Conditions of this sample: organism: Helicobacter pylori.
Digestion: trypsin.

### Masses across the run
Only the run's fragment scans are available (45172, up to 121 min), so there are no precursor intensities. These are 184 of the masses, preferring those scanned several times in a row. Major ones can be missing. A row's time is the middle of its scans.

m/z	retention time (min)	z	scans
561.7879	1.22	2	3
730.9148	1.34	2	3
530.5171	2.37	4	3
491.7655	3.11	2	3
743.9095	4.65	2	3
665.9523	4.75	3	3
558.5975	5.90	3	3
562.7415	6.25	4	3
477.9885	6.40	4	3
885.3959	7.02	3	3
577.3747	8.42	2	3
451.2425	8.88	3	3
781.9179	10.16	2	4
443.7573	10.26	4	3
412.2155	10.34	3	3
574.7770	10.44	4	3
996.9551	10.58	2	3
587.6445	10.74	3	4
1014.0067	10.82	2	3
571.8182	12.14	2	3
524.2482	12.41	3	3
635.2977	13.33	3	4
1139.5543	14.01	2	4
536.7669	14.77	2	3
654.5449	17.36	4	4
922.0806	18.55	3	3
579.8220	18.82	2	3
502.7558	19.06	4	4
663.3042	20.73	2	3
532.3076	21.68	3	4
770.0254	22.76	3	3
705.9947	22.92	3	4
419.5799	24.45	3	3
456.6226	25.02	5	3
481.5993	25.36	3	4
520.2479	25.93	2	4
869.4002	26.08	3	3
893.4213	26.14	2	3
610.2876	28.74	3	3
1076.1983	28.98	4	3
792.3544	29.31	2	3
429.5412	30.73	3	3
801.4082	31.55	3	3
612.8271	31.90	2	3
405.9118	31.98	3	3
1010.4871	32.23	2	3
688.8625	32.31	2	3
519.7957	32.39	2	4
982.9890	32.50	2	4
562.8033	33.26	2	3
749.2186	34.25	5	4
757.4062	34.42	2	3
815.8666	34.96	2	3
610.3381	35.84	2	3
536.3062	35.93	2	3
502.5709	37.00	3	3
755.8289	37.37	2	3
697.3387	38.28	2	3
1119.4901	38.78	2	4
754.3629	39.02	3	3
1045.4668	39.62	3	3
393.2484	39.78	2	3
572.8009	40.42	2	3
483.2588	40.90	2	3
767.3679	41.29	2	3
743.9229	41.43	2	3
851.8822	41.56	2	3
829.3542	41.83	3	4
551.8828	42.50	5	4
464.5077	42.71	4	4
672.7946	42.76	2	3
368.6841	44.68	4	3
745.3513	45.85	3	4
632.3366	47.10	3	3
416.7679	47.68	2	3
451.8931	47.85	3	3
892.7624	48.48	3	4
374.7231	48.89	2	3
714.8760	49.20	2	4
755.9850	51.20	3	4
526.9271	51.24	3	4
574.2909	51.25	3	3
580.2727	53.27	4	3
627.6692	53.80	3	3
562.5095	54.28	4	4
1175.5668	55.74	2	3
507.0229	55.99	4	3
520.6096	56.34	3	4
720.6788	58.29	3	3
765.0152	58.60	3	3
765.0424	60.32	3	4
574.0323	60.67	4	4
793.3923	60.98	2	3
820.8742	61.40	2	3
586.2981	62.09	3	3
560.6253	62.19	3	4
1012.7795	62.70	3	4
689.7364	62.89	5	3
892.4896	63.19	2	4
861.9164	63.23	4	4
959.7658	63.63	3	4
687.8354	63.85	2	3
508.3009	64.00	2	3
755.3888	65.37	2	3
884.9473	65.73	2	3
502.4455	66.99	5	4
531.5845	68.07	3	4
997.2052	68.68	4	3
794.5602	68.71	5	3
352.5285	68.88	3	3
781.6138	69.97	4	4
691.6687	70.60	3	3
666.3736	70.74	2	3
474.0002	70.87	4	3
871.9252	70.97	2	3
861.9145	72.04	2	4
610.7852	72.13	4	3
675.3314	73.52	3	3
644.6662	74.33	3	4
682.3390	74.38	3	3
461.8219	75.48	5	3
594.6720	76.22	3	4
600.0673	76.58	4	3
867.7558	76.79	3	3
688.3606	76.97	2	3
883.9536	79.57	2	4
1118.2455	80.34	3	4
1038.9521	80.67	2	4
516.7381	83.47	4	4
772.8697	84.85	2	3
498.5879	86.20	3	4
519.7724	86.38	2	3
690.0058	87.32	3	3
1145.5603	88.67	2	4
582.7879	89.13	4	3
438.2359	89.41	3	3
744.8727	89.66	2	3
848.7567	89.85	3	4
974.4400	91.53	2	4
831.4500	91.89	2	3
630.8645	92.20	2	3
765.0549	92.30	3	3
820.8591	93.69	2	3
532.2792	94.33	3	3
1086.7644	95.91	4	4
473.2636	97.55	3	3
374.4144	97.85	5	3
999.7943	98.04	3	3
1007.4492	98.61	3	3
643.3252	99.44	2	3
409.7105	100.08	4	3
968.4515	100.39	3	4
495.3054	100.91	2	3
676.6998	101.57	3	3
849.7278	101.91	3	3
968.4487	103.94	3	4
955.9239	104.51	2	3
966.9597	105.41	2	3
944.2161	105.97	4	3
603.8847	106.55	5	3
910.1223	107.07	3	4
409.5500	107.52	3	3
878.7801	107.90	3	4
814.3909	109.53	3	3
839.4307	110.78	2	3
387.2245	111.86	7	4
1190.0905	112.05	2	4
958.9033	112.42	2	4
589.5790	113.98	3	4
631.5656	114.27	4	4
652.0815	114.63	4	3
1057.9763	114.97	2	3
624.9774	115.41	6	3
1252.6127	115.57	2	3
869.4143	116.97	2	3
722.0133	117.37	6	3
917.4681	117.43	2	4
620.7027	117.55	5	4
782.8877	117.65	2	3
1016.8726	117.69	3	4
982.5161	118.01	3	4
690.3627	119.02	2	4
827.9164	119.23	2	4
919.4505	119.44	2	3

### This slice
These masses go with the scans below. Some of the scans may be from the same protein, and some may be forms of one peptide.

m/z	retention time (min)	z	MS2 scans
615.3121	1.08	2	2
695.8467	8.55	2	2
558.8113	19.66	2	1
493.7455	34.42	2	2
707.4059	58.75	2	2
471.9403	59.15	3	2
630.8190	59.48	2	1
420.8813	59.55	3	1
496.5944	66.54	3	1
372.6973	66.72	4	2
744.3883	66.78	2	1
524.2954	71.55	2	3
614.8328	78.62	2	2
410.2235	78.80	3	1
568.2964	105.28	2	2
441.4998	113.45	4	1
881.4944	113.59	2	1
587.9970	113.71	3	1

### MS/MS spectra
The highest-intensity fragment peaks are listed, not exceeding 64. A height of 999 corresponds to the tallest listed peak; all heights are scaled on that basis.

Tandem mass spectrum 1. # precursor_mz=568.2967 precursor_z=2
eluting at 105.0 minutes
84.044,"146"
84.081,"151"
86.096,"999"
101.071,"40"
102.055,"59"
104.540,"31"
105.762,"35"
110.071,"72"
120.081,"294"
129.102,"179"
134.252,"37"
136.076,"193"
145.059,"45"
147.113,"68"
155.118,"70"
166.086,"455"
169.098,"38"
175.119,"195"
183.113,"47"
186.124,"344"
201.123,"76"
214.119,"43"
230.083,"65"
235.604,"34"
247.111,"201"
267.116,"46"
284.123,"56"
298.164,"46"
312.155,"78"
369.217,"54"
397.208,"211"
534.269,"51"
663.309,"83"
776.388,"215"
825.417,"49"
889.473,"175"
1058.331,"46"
Possible identities:
1) VM(ox)LIELMDR (confidence 0.99)
Marked peaks: 175.119 y1, 534.269 y4, 663.309 y5, 776.388 y6, 889.473 y7, 247.111 b2, 183.113 b2-CH4SO, 84.044 E-H2O immonium, 86.096 L/I immonium, 102.055 E immonium

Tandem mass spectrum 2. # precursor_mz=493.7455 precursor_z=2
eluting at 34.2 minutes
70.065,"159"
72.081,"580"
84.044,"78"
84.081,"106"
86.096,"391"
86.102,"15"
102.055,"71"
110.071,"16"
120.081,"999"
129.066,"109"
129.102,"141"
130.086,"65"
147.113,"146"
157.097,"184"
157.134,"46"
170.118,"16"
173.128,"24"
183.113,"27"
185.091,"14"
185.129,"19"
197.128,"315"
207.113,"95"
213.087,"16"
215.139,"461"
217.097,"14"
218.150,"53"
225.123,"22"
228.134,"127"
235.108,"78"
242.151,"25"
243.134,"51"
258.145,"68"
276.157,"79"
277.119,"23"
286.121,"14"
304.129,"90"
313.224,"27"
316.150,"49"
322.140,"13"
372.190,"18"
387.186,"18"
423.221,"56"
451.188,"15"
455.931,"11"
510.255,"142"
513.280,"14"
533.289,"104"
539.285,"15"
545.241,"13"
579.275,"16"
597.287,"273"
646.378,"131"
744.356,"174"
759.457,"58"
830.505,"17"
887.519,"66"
Possible identities:
1) EIFSSFEK (confidence 0.99)
Marked peaks: 147.113 y1, 276.157 y2, 423.221 y3, 510.255 y4, 597.287 y5, 744.356 y6, 243.134 b2, 129.102 y1-H2O, 130.086 y1-NH3, 258.145 y2-H2O, 579.275 y5-H2O, 225.123 b2-H2O, 372.190 b3-H2O, 102.055 a1, 215.139 a2, 207.113 internal FS-CO, 217.097 internal FS-H2O, 235.108 internal FS, 277.119 internal FE, 304.129 internal FSS-H2O, 322.140 internal FSS, 84.044 E-H2O immonium, 84.081 K-NH3 immonium, 86.096 L/I immonium, 120.081 F immonium
Likely co-fragmented peptide: VGALLSDIAK, 2+, precursor 493.80. Ions: 157.097 b2, 218.150 y2, 228.134 b3, 533.289 y5, 646.378 y6, 759.457 y7, 887.519 y9

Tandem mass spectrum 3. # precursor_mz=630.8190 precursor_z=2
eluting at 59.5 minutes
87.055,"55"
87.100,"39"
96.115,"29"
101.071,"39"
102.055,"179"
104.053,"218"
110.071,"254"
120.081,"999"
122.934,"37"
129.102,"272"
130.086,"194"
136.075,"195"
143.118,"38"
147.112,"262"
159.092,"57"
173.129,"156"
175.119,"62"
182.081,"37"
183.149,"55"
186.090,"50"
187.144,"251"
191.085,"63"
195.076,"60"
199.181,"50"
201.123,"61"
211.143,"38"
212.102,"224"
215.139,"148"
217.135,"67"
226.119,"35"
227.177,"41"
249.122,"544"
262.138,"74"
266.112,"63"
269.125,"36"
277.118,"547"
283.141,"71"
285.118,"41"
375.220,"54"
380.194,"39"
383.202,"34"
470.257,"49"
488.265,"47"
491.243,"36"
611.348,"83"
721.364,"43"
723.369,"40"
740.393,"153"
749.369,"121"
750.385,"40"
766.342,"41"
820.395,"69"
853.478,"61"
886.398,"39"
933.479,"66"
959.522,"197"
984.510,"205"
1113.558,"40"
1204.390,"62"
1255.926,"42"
Possible identities:
1) FEMIEHVLDK (confidence 0.99)
Marked peaks: 147.112 y1, 262.138 y2, 375.220 y3, 611.348 y5, 740.393 y6, 853.478 y7, 984.510 y8, 1113.558 y9, 277.118 b2, 886.398 b7, 129.102 y1-H2O, 130.086 y1-NH3, 723.369 y6-NH3, 491.243 b8-H2O^2, 249.122 a2, 380.194 internal IEH, 102.055 E immonium, 104.053 M immonium, 110.071 H immonium, 120.081 F immonium

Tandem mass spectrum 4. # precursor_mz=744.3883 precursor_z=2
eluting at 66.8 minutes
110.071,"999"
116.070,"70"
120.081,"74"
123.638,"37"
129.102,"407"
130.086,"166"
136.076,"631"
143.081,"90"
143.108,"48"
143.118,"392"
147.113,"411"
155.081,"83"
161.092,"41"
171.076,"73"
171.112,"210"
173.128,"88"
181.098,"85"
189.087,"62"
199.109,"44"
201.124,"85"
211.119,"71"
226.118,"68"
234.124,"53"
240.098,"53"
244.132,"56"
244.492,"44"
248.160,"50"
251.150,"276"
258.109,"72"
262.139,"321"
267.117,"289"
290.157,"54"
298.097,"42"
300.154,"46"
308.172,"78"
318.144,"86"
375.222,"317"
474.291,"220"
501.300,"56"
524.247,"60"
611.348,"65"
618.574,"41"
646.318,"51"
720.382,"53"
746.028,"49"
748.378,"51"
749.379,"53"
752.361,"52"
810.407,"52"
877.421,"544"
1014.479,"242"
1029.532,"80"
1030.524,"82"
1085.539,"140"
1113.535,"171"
Relative to scan 3, the neutral mass is about 227.14 Da heavier. Shared peaks include that scan's y1, y2, y3 and y5.
Possible identities:
1) ARFEMIEHVLDK (confidence 0.99)
Marked peaks: 147.113 y1, 262.139 y2, 375.222 y3, 474.291 y4, 611.348 y5, 748.378 b6, 877.421 b7, 1014.479 b8, 129.102 y1-H2O, 130.086 y1-NH3, 244.132 y2-H2O, 211.119 b2-NH3, 720.382 a6, 110.071 H immonium, 120.081 F immonium

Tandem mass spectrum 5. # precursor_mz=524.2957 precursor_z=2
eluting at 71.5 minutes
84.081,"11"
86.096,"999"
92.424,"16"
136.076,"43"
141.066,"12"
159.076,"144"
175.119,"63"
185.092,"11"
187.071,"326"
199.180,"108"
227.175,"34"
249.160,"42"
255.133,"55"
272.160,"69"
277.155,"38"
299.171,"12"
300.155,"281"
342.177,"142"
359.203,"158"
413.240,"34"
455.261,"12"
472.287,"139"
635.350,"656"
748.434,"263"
Possible identities:
1) DALIYLPSR (confidence 0.99)
Marked peaks: 175.119 y1, 359.203 y3, 472.287 y4, 635.350 y5, 748.434 y6, 187.071 b2, 300.155 b3, 413.240 b4, 342.177 y3-NH3, 455.261 y4-NH3, 159.076 a2, 272.160 a3, 185.092 internal PS, 199.180 internal LI-CO, 227.175 internal LI, 249.160 internal IY-CO, 277.155 internal IY, 86.096 L/I immonium, 136.076 Y immonium

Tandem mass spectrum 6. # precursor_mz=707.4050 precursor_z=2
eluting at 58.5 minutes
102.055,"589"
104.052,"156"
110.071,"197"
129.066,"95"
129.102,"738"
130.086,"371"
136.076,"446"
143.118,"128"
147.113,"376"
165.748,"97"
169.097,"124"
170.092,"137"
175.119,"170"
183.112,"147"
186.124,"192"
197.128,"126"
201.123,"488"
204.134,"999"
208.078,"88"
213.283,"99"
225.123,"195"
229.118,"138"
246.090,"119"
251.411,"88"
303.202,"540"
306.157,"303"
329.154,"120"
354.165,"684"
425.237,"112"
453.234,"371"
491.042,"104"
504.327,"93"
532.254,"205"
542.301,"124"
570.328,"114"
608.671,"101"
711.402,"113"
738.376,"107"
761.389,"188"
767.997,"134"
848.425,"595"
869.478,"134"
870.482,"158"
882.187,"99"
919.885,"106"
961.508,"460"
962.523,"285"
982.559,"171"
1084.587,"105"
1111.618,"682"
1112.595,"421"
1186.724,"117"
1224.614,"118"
Possible identities:
1) RGDLVGISALEVGK (confidence 0.99)
Marked peaks: 147.113 y1, 204.134 y2, 303.202 y3, 329.154 b3, 711.402 b7, 869.478 b9, 982.559 b10, 1111.618 b11, 129.102 y1-H2O, 130.086 y1-NH3, 186.124 y2-H2O, 102.055 E immonium

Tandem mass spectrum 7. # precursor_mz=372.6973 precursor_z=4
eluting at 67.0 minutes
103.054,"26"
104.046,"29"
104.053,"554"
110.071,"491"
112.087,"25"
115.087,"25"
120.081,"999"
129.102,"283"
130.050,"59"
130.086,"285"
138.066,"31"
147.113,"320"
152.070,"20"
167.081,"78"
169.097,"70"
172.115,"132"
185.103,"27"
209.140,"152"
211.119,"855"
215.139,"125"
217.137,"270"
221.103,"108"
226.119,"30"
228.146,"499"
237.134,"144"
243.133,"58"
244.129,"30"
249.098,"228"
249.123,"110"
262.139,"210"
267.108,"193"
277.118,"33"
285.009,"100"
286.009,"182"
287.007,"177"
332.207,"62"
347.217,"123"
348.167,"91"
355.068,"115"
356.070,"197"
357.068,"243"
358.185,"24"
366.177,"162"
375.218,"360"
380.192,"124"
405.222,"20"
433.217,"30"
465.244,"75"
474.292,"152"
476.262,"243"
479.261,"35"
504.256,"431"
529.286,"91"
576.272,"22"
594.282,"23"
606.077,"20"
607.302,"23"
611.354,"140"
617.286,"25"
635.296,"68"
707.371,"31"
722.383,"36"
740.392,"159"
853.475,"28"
Same neutral mass as scan 4, at another charge and at about the same time. Shared peaks include scan 4's y1, y2, y4 and y5.
Possible identities:
1) ARFEMIEHVLDK (confidence 0.99)
Marked peaks: 147.113 y1, 262.139 y2, 474.292 y4, 611.354 y5, 740.392 y6, 853.475 y7, 228.146 b2, 504.256 b4, 635.296 b5, 129.102 y1-H2O, 130.086 y1-NH3, 244.129 y2-H2O, 722.383 y6-H2O, 211.119 b2-NH3, 358.185 b3-NH3, 617.286 b5-H2O, 366.177 b6-NH3^2, 347.217 a3, 476.262 a4, 607.302 a5, 209.140 internal HV-CO, 215.139 internal IE-CO, 237.134 internal HV, 243.133 internal IE, 249.098 internal EH-H2O, 249.123 internal FE-CO, 267.108 internal EH, 277.118 internal FE, 380.192 internal IEH, 433.217 internal RFE, 465.244 internal HVLD, 479.261 internal IEHV, 104.053 M immonium, 110.071 H immonium, 112.087 R-NH3 immonium, 120.081 F immonium

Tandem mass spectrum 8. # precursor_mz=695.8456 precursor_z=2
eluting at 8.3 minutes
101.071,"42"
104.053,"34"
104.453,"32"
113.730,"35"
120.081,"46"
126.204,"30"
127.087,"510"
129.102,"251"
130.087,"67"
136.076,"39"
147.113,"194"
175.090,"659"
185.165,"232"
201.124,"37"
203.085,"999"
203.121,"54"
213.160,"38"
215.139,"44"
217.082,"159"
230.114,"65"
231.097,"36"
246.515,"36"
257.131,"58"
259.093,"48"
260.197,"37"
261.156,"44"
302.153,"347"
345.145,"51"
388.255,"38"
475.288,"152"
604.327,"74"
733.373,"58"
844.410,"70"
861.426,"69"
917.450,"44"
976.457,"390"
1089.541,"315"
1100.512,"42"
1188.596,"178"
Possible identities:
1) AMVLDQEESQLK (confidence 0.99)
Marked peaks: 147.113 y1, 260.197 y2, 388.255 y3, 475.288 y4, 604.327 y5, 733.373 y6, 861.426 y7, 976.457 y8, 1089.541 y9, 203.085 b2, 302.153 b3, 129.102 y1-H2O, 130.087 y1-NH3, 844.410 y7-NH3, 175.090 a2, 185.165 internal VL-CO, 213.160 internal VL, 217.082 internal ES, 231.097 internal EE-CO, 259.093 internal EE, 101.071 Q immonium, 104.053 M immonium

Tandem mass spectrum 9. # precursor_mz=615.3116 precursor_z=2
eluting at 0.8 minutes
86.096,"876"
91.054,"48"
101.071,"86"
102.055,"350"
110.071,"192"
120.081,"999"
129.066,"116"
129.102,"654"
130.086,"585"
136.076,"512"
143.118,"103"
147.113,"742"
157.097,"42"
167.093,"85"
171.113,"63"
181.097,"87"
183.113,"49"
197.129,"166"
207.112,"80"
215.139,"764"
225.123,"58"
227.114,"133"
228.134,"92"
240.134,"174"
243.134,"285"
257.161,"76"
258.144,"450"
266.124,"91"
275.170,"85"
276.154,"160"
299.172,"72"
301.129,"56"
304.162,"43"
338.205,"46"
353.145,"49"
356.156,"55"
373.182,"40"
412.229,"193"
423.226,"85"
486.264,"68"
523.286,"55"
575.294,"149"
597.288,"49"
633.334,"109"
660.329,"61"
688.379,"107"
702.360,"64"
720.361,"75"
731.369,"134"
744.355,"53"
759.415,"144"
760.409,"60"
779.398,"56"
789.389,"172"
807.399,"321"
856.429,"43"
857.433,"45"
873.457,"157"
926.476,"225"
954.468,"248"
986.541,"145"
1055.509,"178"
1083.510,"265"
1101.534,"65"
Relative to scan 2, this peptide measures about 243.13 Da heavier. Recurring here: scan 2's y1, y2, y3, y5 and y6. Shifted by that mass: scan 2's b2 to 486.264 (b4 here).
Possible identities:
1) SREIFSSFEK (confidence 0.99)
Marked peaks: 147.113 y1, 276.154 y2, 423.226 y3, 597.288 y5, 744.355 y6, 857.433 y7, 373.182 b3, 486.264 b4, 633.334 b5, 720.361 b6, 807.399 b7, 954.468 b8, 1083.510 b9, 129.102 y1-H2O, 130.086 y1-NH3, 258.144 y2-H2O, 227.114 b2-NH3, 356.156 b3-NH3, 702.360 b6-H2O, 789.389 b7-H2O, 779.398 a7, 926.476 a8, 1055.509 a9, 86.096 L/I immonium, 102.055 E immonium, 120.081 F immonium
Likely co-fragmented peptide: EILNALYHQK, 2+, precursor 614.84. Ions: 243.134 b2, 275.170 y2, 412.229 y3, 575.294 y4, 688.379 y5, 759.415 y6, 873.457 y7, 986.541 y8

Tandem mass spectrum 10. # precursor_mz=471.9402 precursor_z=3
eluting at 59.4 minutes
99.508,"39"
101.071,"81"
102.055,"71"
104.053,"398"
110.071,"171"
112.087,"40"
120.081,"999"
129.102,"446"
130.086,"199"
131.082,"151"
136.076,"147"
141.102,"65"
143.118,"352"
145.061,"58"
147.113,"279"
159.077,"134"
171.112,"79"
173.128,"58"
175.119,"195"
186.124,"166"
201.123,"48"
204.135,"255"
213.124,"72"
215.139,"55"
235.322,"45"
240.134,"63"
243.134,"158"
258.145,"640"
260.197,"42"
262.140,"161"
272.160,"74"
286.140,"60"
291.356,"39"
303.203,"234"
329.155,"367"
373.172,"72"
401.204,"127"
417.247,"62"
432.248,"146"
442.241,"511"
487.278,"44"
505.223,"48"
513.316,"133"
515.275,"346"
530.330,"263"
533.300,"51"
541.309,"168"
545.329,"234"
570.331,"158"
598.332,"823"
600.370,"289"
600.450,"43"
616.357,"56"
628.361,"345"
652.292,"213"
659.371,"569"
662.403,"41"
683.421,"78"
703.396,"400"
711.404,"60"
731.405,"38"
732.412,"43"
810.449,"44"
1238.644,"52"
The same neutral mass as scan 6, in a different charge state. The peaks in common include that scan's b3, b7, y1, y2 and y3.
Possible identities:
1) RGDLVGISALEVGK (confidence 0.99)
Marked peaks: 147.113 y1, 204.135 y2, 303.203 y3, 432.248 y4, 545.329 y5, 616.357 y6, 703.396 y7, 329.155 b3, 442.241 b4, 541.309 b5, 598.332 b6, 711.404 b7, 129.102 y1-H2O, 130.086 y1-NH3, 186.124 y2-H2O, 513.316 a5, 683.421 a7, 240.134 internal GIS-H2O, 258.145 internal GIS, 272.160 internal ISA, 286.140 internal GDL, 401.204 internal SALE, 102.055 E immonium, 112.087 R-NH3 immonium

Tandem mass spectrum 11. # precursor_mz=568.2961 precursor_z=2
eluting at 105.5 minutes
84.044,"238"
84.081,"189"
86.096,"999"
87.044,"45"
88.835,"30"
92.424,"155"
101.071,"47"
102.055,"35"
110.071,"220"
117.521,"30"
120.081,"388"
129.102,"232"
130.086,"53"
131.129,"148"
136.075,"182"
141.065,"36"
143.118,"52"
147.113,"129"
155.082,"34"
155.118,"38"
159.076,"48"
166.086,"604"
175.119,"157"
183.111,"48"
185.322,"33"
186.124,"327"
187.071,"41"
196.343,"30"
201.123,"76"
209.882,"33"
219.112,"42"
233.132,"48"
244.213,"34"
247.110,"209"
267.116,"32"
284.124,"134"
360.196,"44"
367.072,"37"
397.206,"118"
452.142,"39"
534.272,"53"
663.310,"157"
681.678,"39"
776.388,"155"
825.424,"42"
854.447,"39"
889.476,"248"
Same precursor as scan 1. Recurring here: scan 1's b2, y1, y4, y5, y6 and y7.
Possible identities:
1) VM(ox)LIELMDR (confidence 0.99)
Marked peaks: 175.119 y1, 534.272 y4, 663.310 y5, 776.388 y6, 889.476 y7, 247.110 b2, 360.196 b3, 183.111 b2-CH4SO, 219.112 a2, 84.044 E-H2O immonium, 86.096 L/I immonium, 102.055 E immonium

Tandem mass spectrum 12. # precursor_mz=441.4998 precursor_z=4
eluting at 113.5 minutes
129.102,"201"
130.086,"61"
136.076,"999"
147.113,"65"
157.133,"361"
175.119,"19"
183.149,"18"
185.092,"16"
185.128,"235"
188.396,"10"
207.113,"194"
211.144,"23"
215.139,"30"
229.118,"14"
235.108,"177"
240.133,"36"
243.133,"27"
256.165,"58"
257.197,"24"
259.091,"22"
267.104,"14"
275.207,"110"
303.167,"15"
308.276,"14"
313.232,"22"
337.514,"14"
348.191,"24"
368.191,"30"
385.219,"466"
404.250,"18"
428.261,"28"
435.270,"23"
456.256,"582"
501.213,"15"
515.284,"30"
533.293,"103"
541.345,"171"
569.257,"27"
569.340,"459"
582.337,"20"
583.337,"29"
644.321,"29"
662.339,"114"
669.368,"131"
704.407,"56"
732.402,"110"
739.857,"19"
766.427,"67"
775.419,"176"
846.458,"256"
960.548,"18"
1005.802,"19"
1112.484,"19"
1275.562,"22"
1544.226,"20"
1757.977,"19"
Possible identities:
1) RLDALYALALEEEKK selected as M+1 (confidence 0.99)
Marked peaks: 147.113 y1, 275.207 y2, 404.250 y3, 533.293 y4, 662.339 y5, 775.419 y6, 846.458 y7, 385.219 b3, 456.256 b4, 569.340 b5, 732.402 b6, 129.102 y1-H2O, 130.086 y1-NH3, 257.197 y2-H2O, 515.284 y4-H2O, 644.321 y5-H2O, 368.191 b3-NH3, 428.261 a4, 541.345 a5, 704.407 a6, 157.133 internal AL-CO, 185.128 internal AL, 207.113 internal YA-CO, 215.139 internal LE-CO, 229.118 internal LD, 235.108 internal YA, 243.133 internal LE, 256.165 internal ALA, 259.091 internal EE, 348.191 internal ALY, 136.076 Y immonium

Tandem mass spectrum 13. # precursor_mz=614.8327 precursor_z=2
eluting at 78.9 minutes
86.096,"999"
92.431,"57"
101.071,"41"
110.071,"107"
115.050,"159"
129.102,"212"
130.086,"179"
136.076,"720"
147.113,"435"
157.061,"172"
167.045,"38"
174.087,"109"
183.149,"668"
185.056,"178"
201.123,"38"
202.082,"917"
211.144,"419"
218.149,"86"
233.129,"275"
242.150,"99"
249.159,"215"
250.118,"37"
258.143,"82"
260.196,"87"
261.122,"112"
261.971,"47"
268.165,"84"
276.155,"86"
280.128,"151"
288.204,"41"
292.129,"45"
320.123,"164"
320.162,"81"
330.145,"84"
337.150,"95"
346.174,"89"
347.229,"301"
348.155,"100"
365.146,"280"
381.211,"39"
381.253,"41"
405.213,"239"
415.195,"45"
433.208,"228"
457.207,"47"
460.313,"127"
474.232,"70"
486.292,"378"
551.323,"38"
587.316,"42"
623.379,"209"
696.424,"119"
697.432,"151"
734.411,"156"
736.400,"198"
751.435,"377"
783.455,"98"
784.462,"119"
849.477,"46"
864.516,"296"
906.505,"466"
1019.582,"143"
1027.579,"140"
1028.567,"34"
Possible identities:
1) SNYIQYISIK (confidence 0.99)
Marked peaks: 147.113 y1, 260.196 y2, 347.229 y3, 460.313 y4, 623.379 y5, 751.435 y6, 864.516 y7, 1027.579 y8, 202.082 b2, 365.146 b3, 129.102 y1-H2O, 130.086 y1-NH3, 734.411 y6-NH3, 185.056 b2-NH3, 174.087 a2, 337.150 a3, 201.123 internal IS, 242.150 internal IQ, 292.129 internal QY, 405.213 internal YIQ, 86.096 L/I immonium, 101.071 Q immonium, 136.076 Y immonium

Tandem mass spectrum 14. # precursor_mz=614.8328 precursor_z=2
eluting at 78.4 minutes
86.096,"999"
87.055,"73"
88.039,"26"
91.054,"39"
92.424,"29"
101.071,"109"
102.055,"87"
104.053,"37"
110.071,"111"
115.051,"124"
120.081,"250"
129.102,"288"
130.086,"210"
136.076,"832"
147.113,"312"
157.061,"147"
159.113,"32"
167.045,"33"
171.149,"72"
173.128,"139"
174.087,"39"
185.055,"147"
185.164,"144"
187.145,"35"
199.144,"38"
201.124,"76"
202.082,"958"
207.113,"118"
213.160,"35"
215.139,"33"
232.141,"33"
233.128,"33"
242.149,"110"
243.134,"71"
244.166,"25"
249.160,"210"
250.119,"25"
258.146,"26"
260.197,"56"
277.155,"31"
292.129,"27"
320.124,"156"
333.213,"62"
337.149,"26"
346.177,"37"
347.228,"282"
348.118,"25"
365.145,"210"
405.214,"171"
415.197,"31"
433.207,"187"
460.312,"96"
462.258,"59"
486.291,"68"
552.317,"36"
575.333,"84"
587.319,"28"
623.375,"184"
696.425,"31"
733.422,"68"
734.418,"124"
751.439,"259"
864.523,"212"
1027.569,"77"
The same precursor as scan 13. The peaks in common include that scan's b3, y1, y2, y3, y4, y5, y6 and y7.
Possible identities:
1) SNYIQYISIK (confidence 0.99)
Marked peaks: 147.113 y1, 260.197 y2, 347.228 y3, 460.312 y4, 623.375 y5, 751.439 y6, 864.523 y7, 202.082 b2, 365.145 b3, 129.102 y1-H2O, 130.086 y1-NH3, 733.422 y6-H2O, 185.055 b2-NH3, 348.118 b3-NH3, 174.087 a2, 337.149 a3, 173.128 internal IS-CO, 201.124 internal IS, 242.149 internal IQ, 249.160 internal YI-CO, 277.155 internal YI, 292.129 internal QY, 405.214 internal YIQ, 86.096 L/I immonium, 87.055 N immonium, 101.071 Q immonium, 136.076 Y immonium

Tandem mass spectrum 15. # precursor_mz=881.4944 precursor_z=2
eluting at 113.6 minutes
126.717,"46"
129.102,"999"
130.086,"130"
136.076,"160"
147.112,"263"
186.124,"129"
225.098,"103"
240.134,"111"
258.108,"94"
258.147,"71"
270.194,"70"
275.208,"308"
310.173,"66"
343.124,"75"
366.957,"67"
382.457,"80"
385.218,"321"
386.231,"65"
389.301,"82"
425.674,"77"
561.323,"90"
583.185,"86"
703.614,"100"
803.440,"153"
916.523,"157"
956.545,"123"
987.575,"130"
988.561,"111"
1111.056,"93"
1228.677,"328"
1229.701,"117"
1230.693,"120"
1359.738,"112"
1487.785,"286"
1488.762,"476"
Possible identities:
1) RLDALYALALEEEKK (confidence 0.99)
Marked peaks: 147.112 y1, 275.208 y2, 270.194 b2, 385.218 b3, 803.440 b7, 916.523 b8, 987.575 b9, 1229.701 b11, 1487.785 b13, 129.102 y1-H2O, 130.086 y1-NH3, 1359.738 y12-H2O, 136.076 Y immonium

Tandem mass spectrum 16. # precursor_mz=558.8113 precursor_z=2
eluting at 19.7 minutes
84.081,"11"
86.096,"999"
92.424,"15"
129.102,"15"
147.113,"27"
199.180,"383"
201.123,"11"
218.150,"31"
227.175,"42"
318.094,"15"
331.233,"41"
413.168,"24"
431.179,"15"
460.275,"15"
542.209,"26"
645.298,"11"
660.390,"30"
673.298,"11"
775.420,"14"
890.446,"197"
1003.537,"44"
Possible identities:
1) IIDDSLELAK (confidence 0.99)
Marked peaks: 147.113 y1, 218.150 y2, 331.233 y3, 460.275 y4, 660.390 y6, 775.420 y7, 890.446 y8, 1003.537 y9, 227.175 b2, 129.102 y1-H2O, 201.123 y2-NH3, 199.180 a2, 318.094 internal DDS, 431.179 internal IDDS, 84.081 K-NH3 immonium, 86.096 L/I immonium

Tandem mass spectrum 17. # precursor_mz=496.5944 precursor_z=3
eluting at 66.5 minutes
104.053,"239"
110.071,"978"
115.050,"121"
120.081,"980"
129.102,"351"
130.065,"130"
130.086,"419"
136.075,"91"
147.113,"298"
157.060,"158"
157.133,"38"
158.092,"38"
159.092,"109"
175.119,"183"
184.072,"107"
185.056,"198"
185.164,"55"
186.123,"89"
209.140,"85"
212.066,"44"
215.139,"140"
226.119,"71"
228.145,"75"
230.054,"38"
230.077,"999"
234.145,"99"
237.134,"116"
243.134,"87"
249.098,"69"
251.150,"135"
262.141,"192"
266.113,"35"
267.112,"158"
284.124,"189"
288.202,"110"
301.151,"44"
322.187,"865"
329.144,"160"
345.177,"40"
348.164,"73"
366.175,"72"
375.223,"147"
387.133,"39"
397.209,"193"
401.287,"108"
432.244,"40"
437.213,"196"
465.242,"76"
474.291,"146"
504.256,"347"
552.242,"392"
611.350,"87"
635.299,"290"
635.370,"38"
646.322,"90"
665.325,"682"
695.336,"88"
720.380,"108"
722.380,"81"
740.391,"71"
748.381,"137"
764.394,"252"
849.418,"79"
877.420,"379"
Same neutral mass as scan 4, in a different charge state and at about the same time. The peaks in common include scan 4's b6, b7, y1, y2, y3, y4 and y5.
Possible identities:
1) ARFEMIEHVLDK (confidence 0.99)
Marked peaks: 147.113 y1, 262.141 y2, 375.223 y3, 474.291 y4, 611.350 y5, 740.391 y6, 228.145 b2, 504.256 b4, 635.299 b5, 748.381 b6, 877.420 b7, 129.102 y1-H2O, 130.086 y1-NH3, 722.380 y6-H2O, 348.164 internal EHV-H2O, 366.175 internal EHV, 465.242 internal HVLD, 104.053 M immonium, 110.071 H immonium, 120.081 F immonium

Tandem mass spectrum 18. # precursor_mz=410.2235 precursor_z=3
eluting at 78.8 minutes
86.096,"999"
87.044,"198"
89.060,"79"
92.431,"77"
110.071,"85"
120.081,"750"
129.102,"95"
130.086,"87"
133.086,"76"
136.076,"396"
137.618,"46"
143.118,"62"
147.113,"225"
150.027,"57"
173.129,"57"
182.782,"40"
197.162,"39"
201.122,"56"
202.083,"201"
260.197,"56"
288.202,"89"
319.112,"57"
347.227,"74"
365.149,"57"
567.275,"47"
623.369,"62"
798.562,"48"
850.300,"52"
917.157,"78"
Same neutral mass as scan 13, at another charge and at about the same time. Recurring here: scan 13's b2, b3, y1, y2, y3 and y5.
Possible identities:
1) SNYIQYISIK (confidence 0.99)
Marked peaks: 147.113 y1, 260.197 y2, 347.227 y3, 623.369 y5, 202.083 b2, 365.149 b3, 129.102 y1-H2O, 130.086 y1-NH3, 173.129 internal IS-CO, 201.122 internal IS, 86.096 L/I immonium, 136.076 Y immonium

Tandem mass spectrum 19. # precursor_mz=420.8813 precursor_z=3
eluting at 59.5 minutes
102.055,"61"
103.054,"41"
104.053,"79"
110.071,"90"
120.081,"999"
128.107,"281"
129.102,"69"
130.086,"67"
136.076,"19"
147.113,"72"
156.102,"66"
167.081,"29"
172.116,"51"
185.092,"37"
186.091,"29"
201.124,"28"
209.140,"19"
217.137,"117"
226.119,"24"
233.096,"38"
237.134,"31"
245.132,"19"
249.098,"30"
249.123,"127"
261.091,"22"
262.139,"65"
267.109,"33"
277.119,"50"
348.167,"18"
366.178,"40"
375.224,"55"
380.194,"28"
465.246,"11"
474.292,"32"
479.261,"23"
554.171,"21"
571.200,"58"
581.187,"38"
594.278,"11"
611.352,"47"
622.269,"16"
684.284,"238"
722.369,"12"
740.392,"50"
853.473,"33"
Same neutral mass as scan 3, in a different charge state and at about the same time. Shared peaks include scan 3's b2, y1, y2, y3, y5, y6 and y7.
Possible identities:
1) FEMIEHVLDK (confidence 0.99)
Marked peaks: 147.113 y1, 262.139 y2, 375.224 y3, 474.292 y4, 611.352 y5, 740.392 y6, 853.473 y7, 277.119 b2, 129.102 y1-H2O, 130.086 y1-NH3, 249.123 a2, 209.140 internal HV-CO, 217.137 internal MI-CO, 233.096 internal EM-CO, 237.134 internal HV, 245.132 internal MI, 249.098 internal EH-H2O, 261.091 internal EM, 267.109 internal EH, 348.167 internal EHV-H2O, 366.178 internal EHV, 380.194 internal IEH, 465.246 internal HVLD, 479.261 internal IEHV, 102.055 E immonium, 104.053 M immonium, 110.071 H immonium, 120.081 F immonium

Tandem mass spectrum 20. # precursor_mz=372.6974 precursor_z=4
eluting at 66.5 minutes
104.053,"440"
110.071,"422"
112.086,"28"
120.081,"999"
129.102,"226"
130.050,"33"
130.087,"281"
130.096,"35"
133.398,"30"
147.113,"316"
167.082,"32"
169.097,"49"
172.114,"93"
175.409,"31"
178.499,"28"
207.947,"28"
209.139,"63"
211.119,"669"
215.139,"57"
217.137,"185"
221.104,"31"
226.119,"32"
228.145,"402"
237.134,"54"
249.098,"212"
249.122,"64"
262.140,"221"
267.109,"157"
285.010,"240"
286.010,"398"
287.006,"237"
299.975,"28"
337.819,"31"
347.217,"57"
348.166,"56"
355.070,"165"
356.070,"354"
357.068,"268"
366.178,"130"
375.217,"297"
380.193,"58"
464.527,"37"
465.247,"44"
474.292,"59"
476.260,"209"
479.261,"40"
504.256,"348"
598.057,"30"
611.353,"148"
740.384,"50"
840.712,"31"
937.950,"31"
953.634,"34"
Same precursor as scan 7. Shared peaks include scan 7's b2, b4, y1, y2, y4 and y5.
Possible identities:
1) ARFEMIEHVLDK (confidence 0.99)
Marked peaks: 147.113 y1, 262.140 y2, 474.292 y4, 611.353 y5, 228.145 b2, 375.217 b3, 504.256 b4, 129.102 y1-H2O, 130.087 y1-NH3, 211.119 b2-NH3, 366.178 b6-NH3^2, 347.217 a3, 476.260 a4, 209.139 internal HV-CO, 237.134 internal HV, 249.098 internal EH-H2O, 267.109 internal EH, 380.193 internal IEH, 465.247 internal HVLD, 479.261 internal IEHV, 104.053 M immonium, 110.071 H immonium, 112.086 R-NH3 immonium, 120.081 F immonium

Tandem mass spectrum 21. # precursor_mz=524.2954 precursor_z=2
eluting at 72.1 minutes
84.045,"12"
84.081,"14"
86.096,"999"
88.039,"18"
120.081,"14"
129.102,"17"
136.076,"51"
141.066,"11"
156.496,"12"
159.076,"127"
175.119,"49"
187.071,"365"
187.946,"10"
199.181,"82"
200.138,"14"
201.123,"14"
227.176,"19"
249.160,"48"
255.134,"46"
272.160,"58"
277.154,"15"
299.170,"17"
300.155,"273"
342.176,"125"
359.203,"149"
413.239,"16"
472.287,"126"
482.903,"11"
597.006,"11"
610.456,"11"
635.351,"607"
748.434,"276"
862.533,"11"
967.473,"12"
Same precursor as scan 5. Shared peaks include scan 5's b2, b3, b4, y1, y3, y4, y5 and y6.
Possible identities:
1) DALIYLPSR (confidence 0.99)
Marked peaks: 175.119 y1, 359.203 y3, 472.287 y4, 635.351 y5, 748.434 y6, 187.071 b2, 300.155 b3, 413.239 b4, 342.176 y3-NH3, 88.039 a1, 159.076 a2, 272.160 a3, 199.181 internal LI-CO, 227.176 internal LI, 249.160 internal IY-CO, 277.154 internal IY, 86.096 L/I immonium, 136.076 Y immonium

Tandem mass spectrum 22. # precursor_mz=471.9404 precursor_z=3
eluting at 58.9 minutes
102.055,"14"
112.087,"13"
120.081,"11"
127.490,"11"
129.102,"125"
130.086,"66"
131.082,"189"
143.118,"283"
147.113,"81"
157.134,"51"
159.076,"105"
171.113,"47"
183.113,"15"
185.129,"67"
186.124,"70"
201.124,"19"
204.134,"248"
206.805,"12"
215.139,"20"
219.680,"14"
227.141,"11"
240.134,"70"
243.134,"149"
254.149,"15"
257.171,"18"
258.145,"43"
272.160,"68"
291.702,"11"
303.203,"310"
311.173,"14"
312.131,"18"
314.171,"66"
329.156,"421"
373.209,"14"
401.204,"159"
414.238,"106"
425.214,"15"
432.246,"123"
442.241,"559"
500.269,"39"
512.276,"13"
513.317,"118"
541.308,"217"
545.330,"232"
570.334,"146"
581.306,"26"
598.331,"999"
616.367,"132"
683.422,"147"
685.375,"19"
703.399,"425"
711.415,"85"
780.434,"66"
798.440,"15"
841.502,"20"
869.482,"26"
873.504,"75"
The same precursor as scan 10. Recurring here: scan 10's b7, y1, y2, y3, y4, y5, y6 and y7.
Possible identities:
1) RGDLVGISALEVGK (confidence 0.99)
Marked peaks: 147.113 y1, 204.134 y2, 303.203 y3, 432.246 y4, 545.330 y5, 616.367 y6, 703.399 y7, 873.504 y9, 329.156 b3, 442.241 b4, 541.308 b5, 598.331 b6, 711.415 b7, 798.440 b8, 869.482 b9, 129.102 y1-H2O, 130.086 y1-NH3, 186.124 y2-H2O, 414.238 y4-H2O, 312.131 b3-NH3, 425.214 b4-NH3, 581.306 b6-NH3, 780.434 b8-H2O, 513.317 a5, 570.334 a6, 683.422 a7, 131.082 internal SA-CO, 143.118 internal GI-CO, 157.134 internal AL-CO, 159.076 internal SA, 171.113 internal GI, 183.113 internal IS-H2O, 185.129 internal AL, 201.124 internal IS, 215.139 internal LE-CO, 240.134 internal GIS-H2O, 243.134 internal LE, 254.149 internal ISA-H2O, 258.145 internal GIS, 272.160 internal ISA, 314.171 internal ALE, 401.204 internal SALE, 102.055 E immonium, 112.087 R-NH3 immonium

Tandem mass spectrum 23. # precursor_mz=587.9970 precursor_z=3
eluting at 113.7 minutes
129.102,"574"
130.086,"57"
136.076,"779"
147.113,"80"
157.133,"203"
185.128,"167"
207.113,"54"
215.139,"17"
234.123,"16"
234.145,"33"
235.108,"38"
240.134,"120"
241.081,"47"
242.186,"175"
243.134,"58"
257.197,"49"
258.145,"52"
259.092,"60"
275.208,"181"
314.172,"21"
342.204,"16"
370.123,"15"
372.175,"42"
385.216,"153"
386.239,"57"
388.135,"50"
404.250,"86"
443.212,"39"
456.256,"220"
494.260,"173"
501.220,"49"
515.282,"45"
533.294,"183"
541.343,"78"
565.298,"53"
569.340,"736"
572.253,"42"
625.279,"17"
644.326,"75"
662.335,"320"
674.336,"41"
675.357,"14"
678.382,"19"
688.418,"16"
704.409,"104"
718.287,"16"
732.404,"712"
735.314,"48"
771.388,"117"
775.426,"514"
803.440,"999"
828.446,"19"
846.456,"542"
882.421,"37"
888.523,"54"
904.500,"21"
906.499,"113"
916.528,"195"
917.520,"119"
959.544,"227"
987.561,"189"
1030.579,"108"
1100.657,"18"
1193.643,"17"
Same neutral mass as scan 15, at another charge and at about the same time. Recurring here: scan 15's b3, b7, b8, b9, y1 and y2.
Possible identities:
1) RLDALYALALEEEKK (confidence 0.99)
Marked peaks: 147.113 y1, 275.208 y2, 404.250 y3, 533.294 y4, 662.335 y5, 775.426 y6, 846.456 y7, 959.544 y8, 1030.579 y9, 1193.643 y10, 385.216 b3, 456.256 b4, 569.340 b5, 732.404 b6, 803.440 b7, 916.528 b8, 987.561 b9, 129.102 y1-H2O, 130.086 y1-NH3, 257.197 y2-H2O, 386.239 y3-H2O, 515.282 y4-H2O, 258.145 y4-H2O^2, 644.326 y5-H2O, 828.446 y7-H2O, 541.343 a5, 704.409 a6, 157.133 internal AL-CO, 185.128 internal AL, 207.113 internal YA-CO, 215.139 internal LE-CO, 235.108 internal YA, 241.081 internal EE-H2O, 243.134 internal LE, 259.092 internal EE, 314.172 internal ALE, 370.123 internal EEE-H2O, 372.175 internal LEE, 388.135 internal EEE, 443.212 internal ALEE, 501.220 internal LEEE, 136.076 Y immonium

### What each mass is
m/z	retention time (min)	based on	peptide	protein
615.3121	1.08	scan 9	SREIFSSFEK	L-glutamate gamma-semialdehyde dehydrogenase (A0A6F8ESG6)
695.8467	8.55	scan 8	AMVLDQEESQLK	L-glutamate gamma-semialdehyde dehydrogenase (A0A6F8ESG6)
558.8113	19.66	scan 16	IIDDSLELAK	L-glutamate gamma-semialdehyde dehydrogenase (A0A6F8ESG6)
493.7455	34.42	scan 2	EIFSSFEK	L-glutamate gamma-semialdehyde dehydrogenase (A0A6F8ESG6)
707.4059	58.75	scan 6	RGDLVGISALEVGK	a variant or close relative of L-glutamate gamma-semialdehyde dehydrogenase (A0A6F8ESG6)
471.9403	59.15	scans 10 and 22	RGDLVGISALEVGK	a variant or close relative of L-glutamate gamma-semialdehyde dehydrogenase (A0A6F8ESG6)
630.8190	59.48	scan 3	FEMIEHVLDK	L-glutamate gamma-semialdehyde dehydrogenase (A0A6F8ESG6)
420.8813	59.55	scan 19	FEMIEHVLDK	L-glutamate gamma-semialdehyde dehydrogenase (A0A6F8ESG6)
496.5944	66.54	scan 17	ARFEMIEHVLDK	L-glutamate gamma-semialdehyde dehydrogenase (A0A6F8ESG6)
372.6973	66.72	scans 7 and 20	ARFEMIEHVLDK	L-glutamate gamma-semialdehyde dehydrogenase (A0A6F8ESG6)
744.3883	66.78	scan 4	ARFEMIEHVLDK	L-glutamate gamma-semialdehyde dehydrogenase (A0A6F8ESG6)
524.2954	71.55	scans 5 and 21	DALIYLPSR	a variant or close relative of L-glutamate gamma-semialdehyde dehydrogenase (A0A6F8ESG6)
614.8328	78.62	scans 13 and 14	SNYIQYISIK	L-glutamate gamma-semialdehyde dehydrogenase (A0A6F8ESG6)
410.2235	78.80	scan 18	SNYIQYISIK	L-glutamate gamma-semialdehyde dehydrogenase (A0A6F8ESG6)
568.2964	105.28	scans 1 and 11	VM(ox)LIELMDR	L-glutamate gamma-semialdehyde dehydrogenase (A0A6F8ESG6)
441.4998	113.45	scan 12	RLDALYALALEEEKK selected as M+1	L-glutamate gamma-semialdehyde dehydrogenase (A0A6F8ESG6)
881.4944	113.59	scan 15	RLDALYALALEEEKK	L-glutamate gamma-semialdehyde dehydrogenase (A0A6F8ESG6)
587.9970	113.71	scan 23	RLDALYALALEEEKK	L-glutamate gamma-semialdehyde dehydrogenase (A0A6F8ESG6)

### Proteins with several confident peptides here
- Scans 1, 2, 3, 4, 5, 6, 7, 8, 9, 10, 11, 12, 13, 14, 15, 16, 17, 18, 19, 20, 21, 22 and 23: 11 peptides of L-glutamate gamma-semialdehyde dehydrogenase (A0A6F8ESG6) or of its close relatives.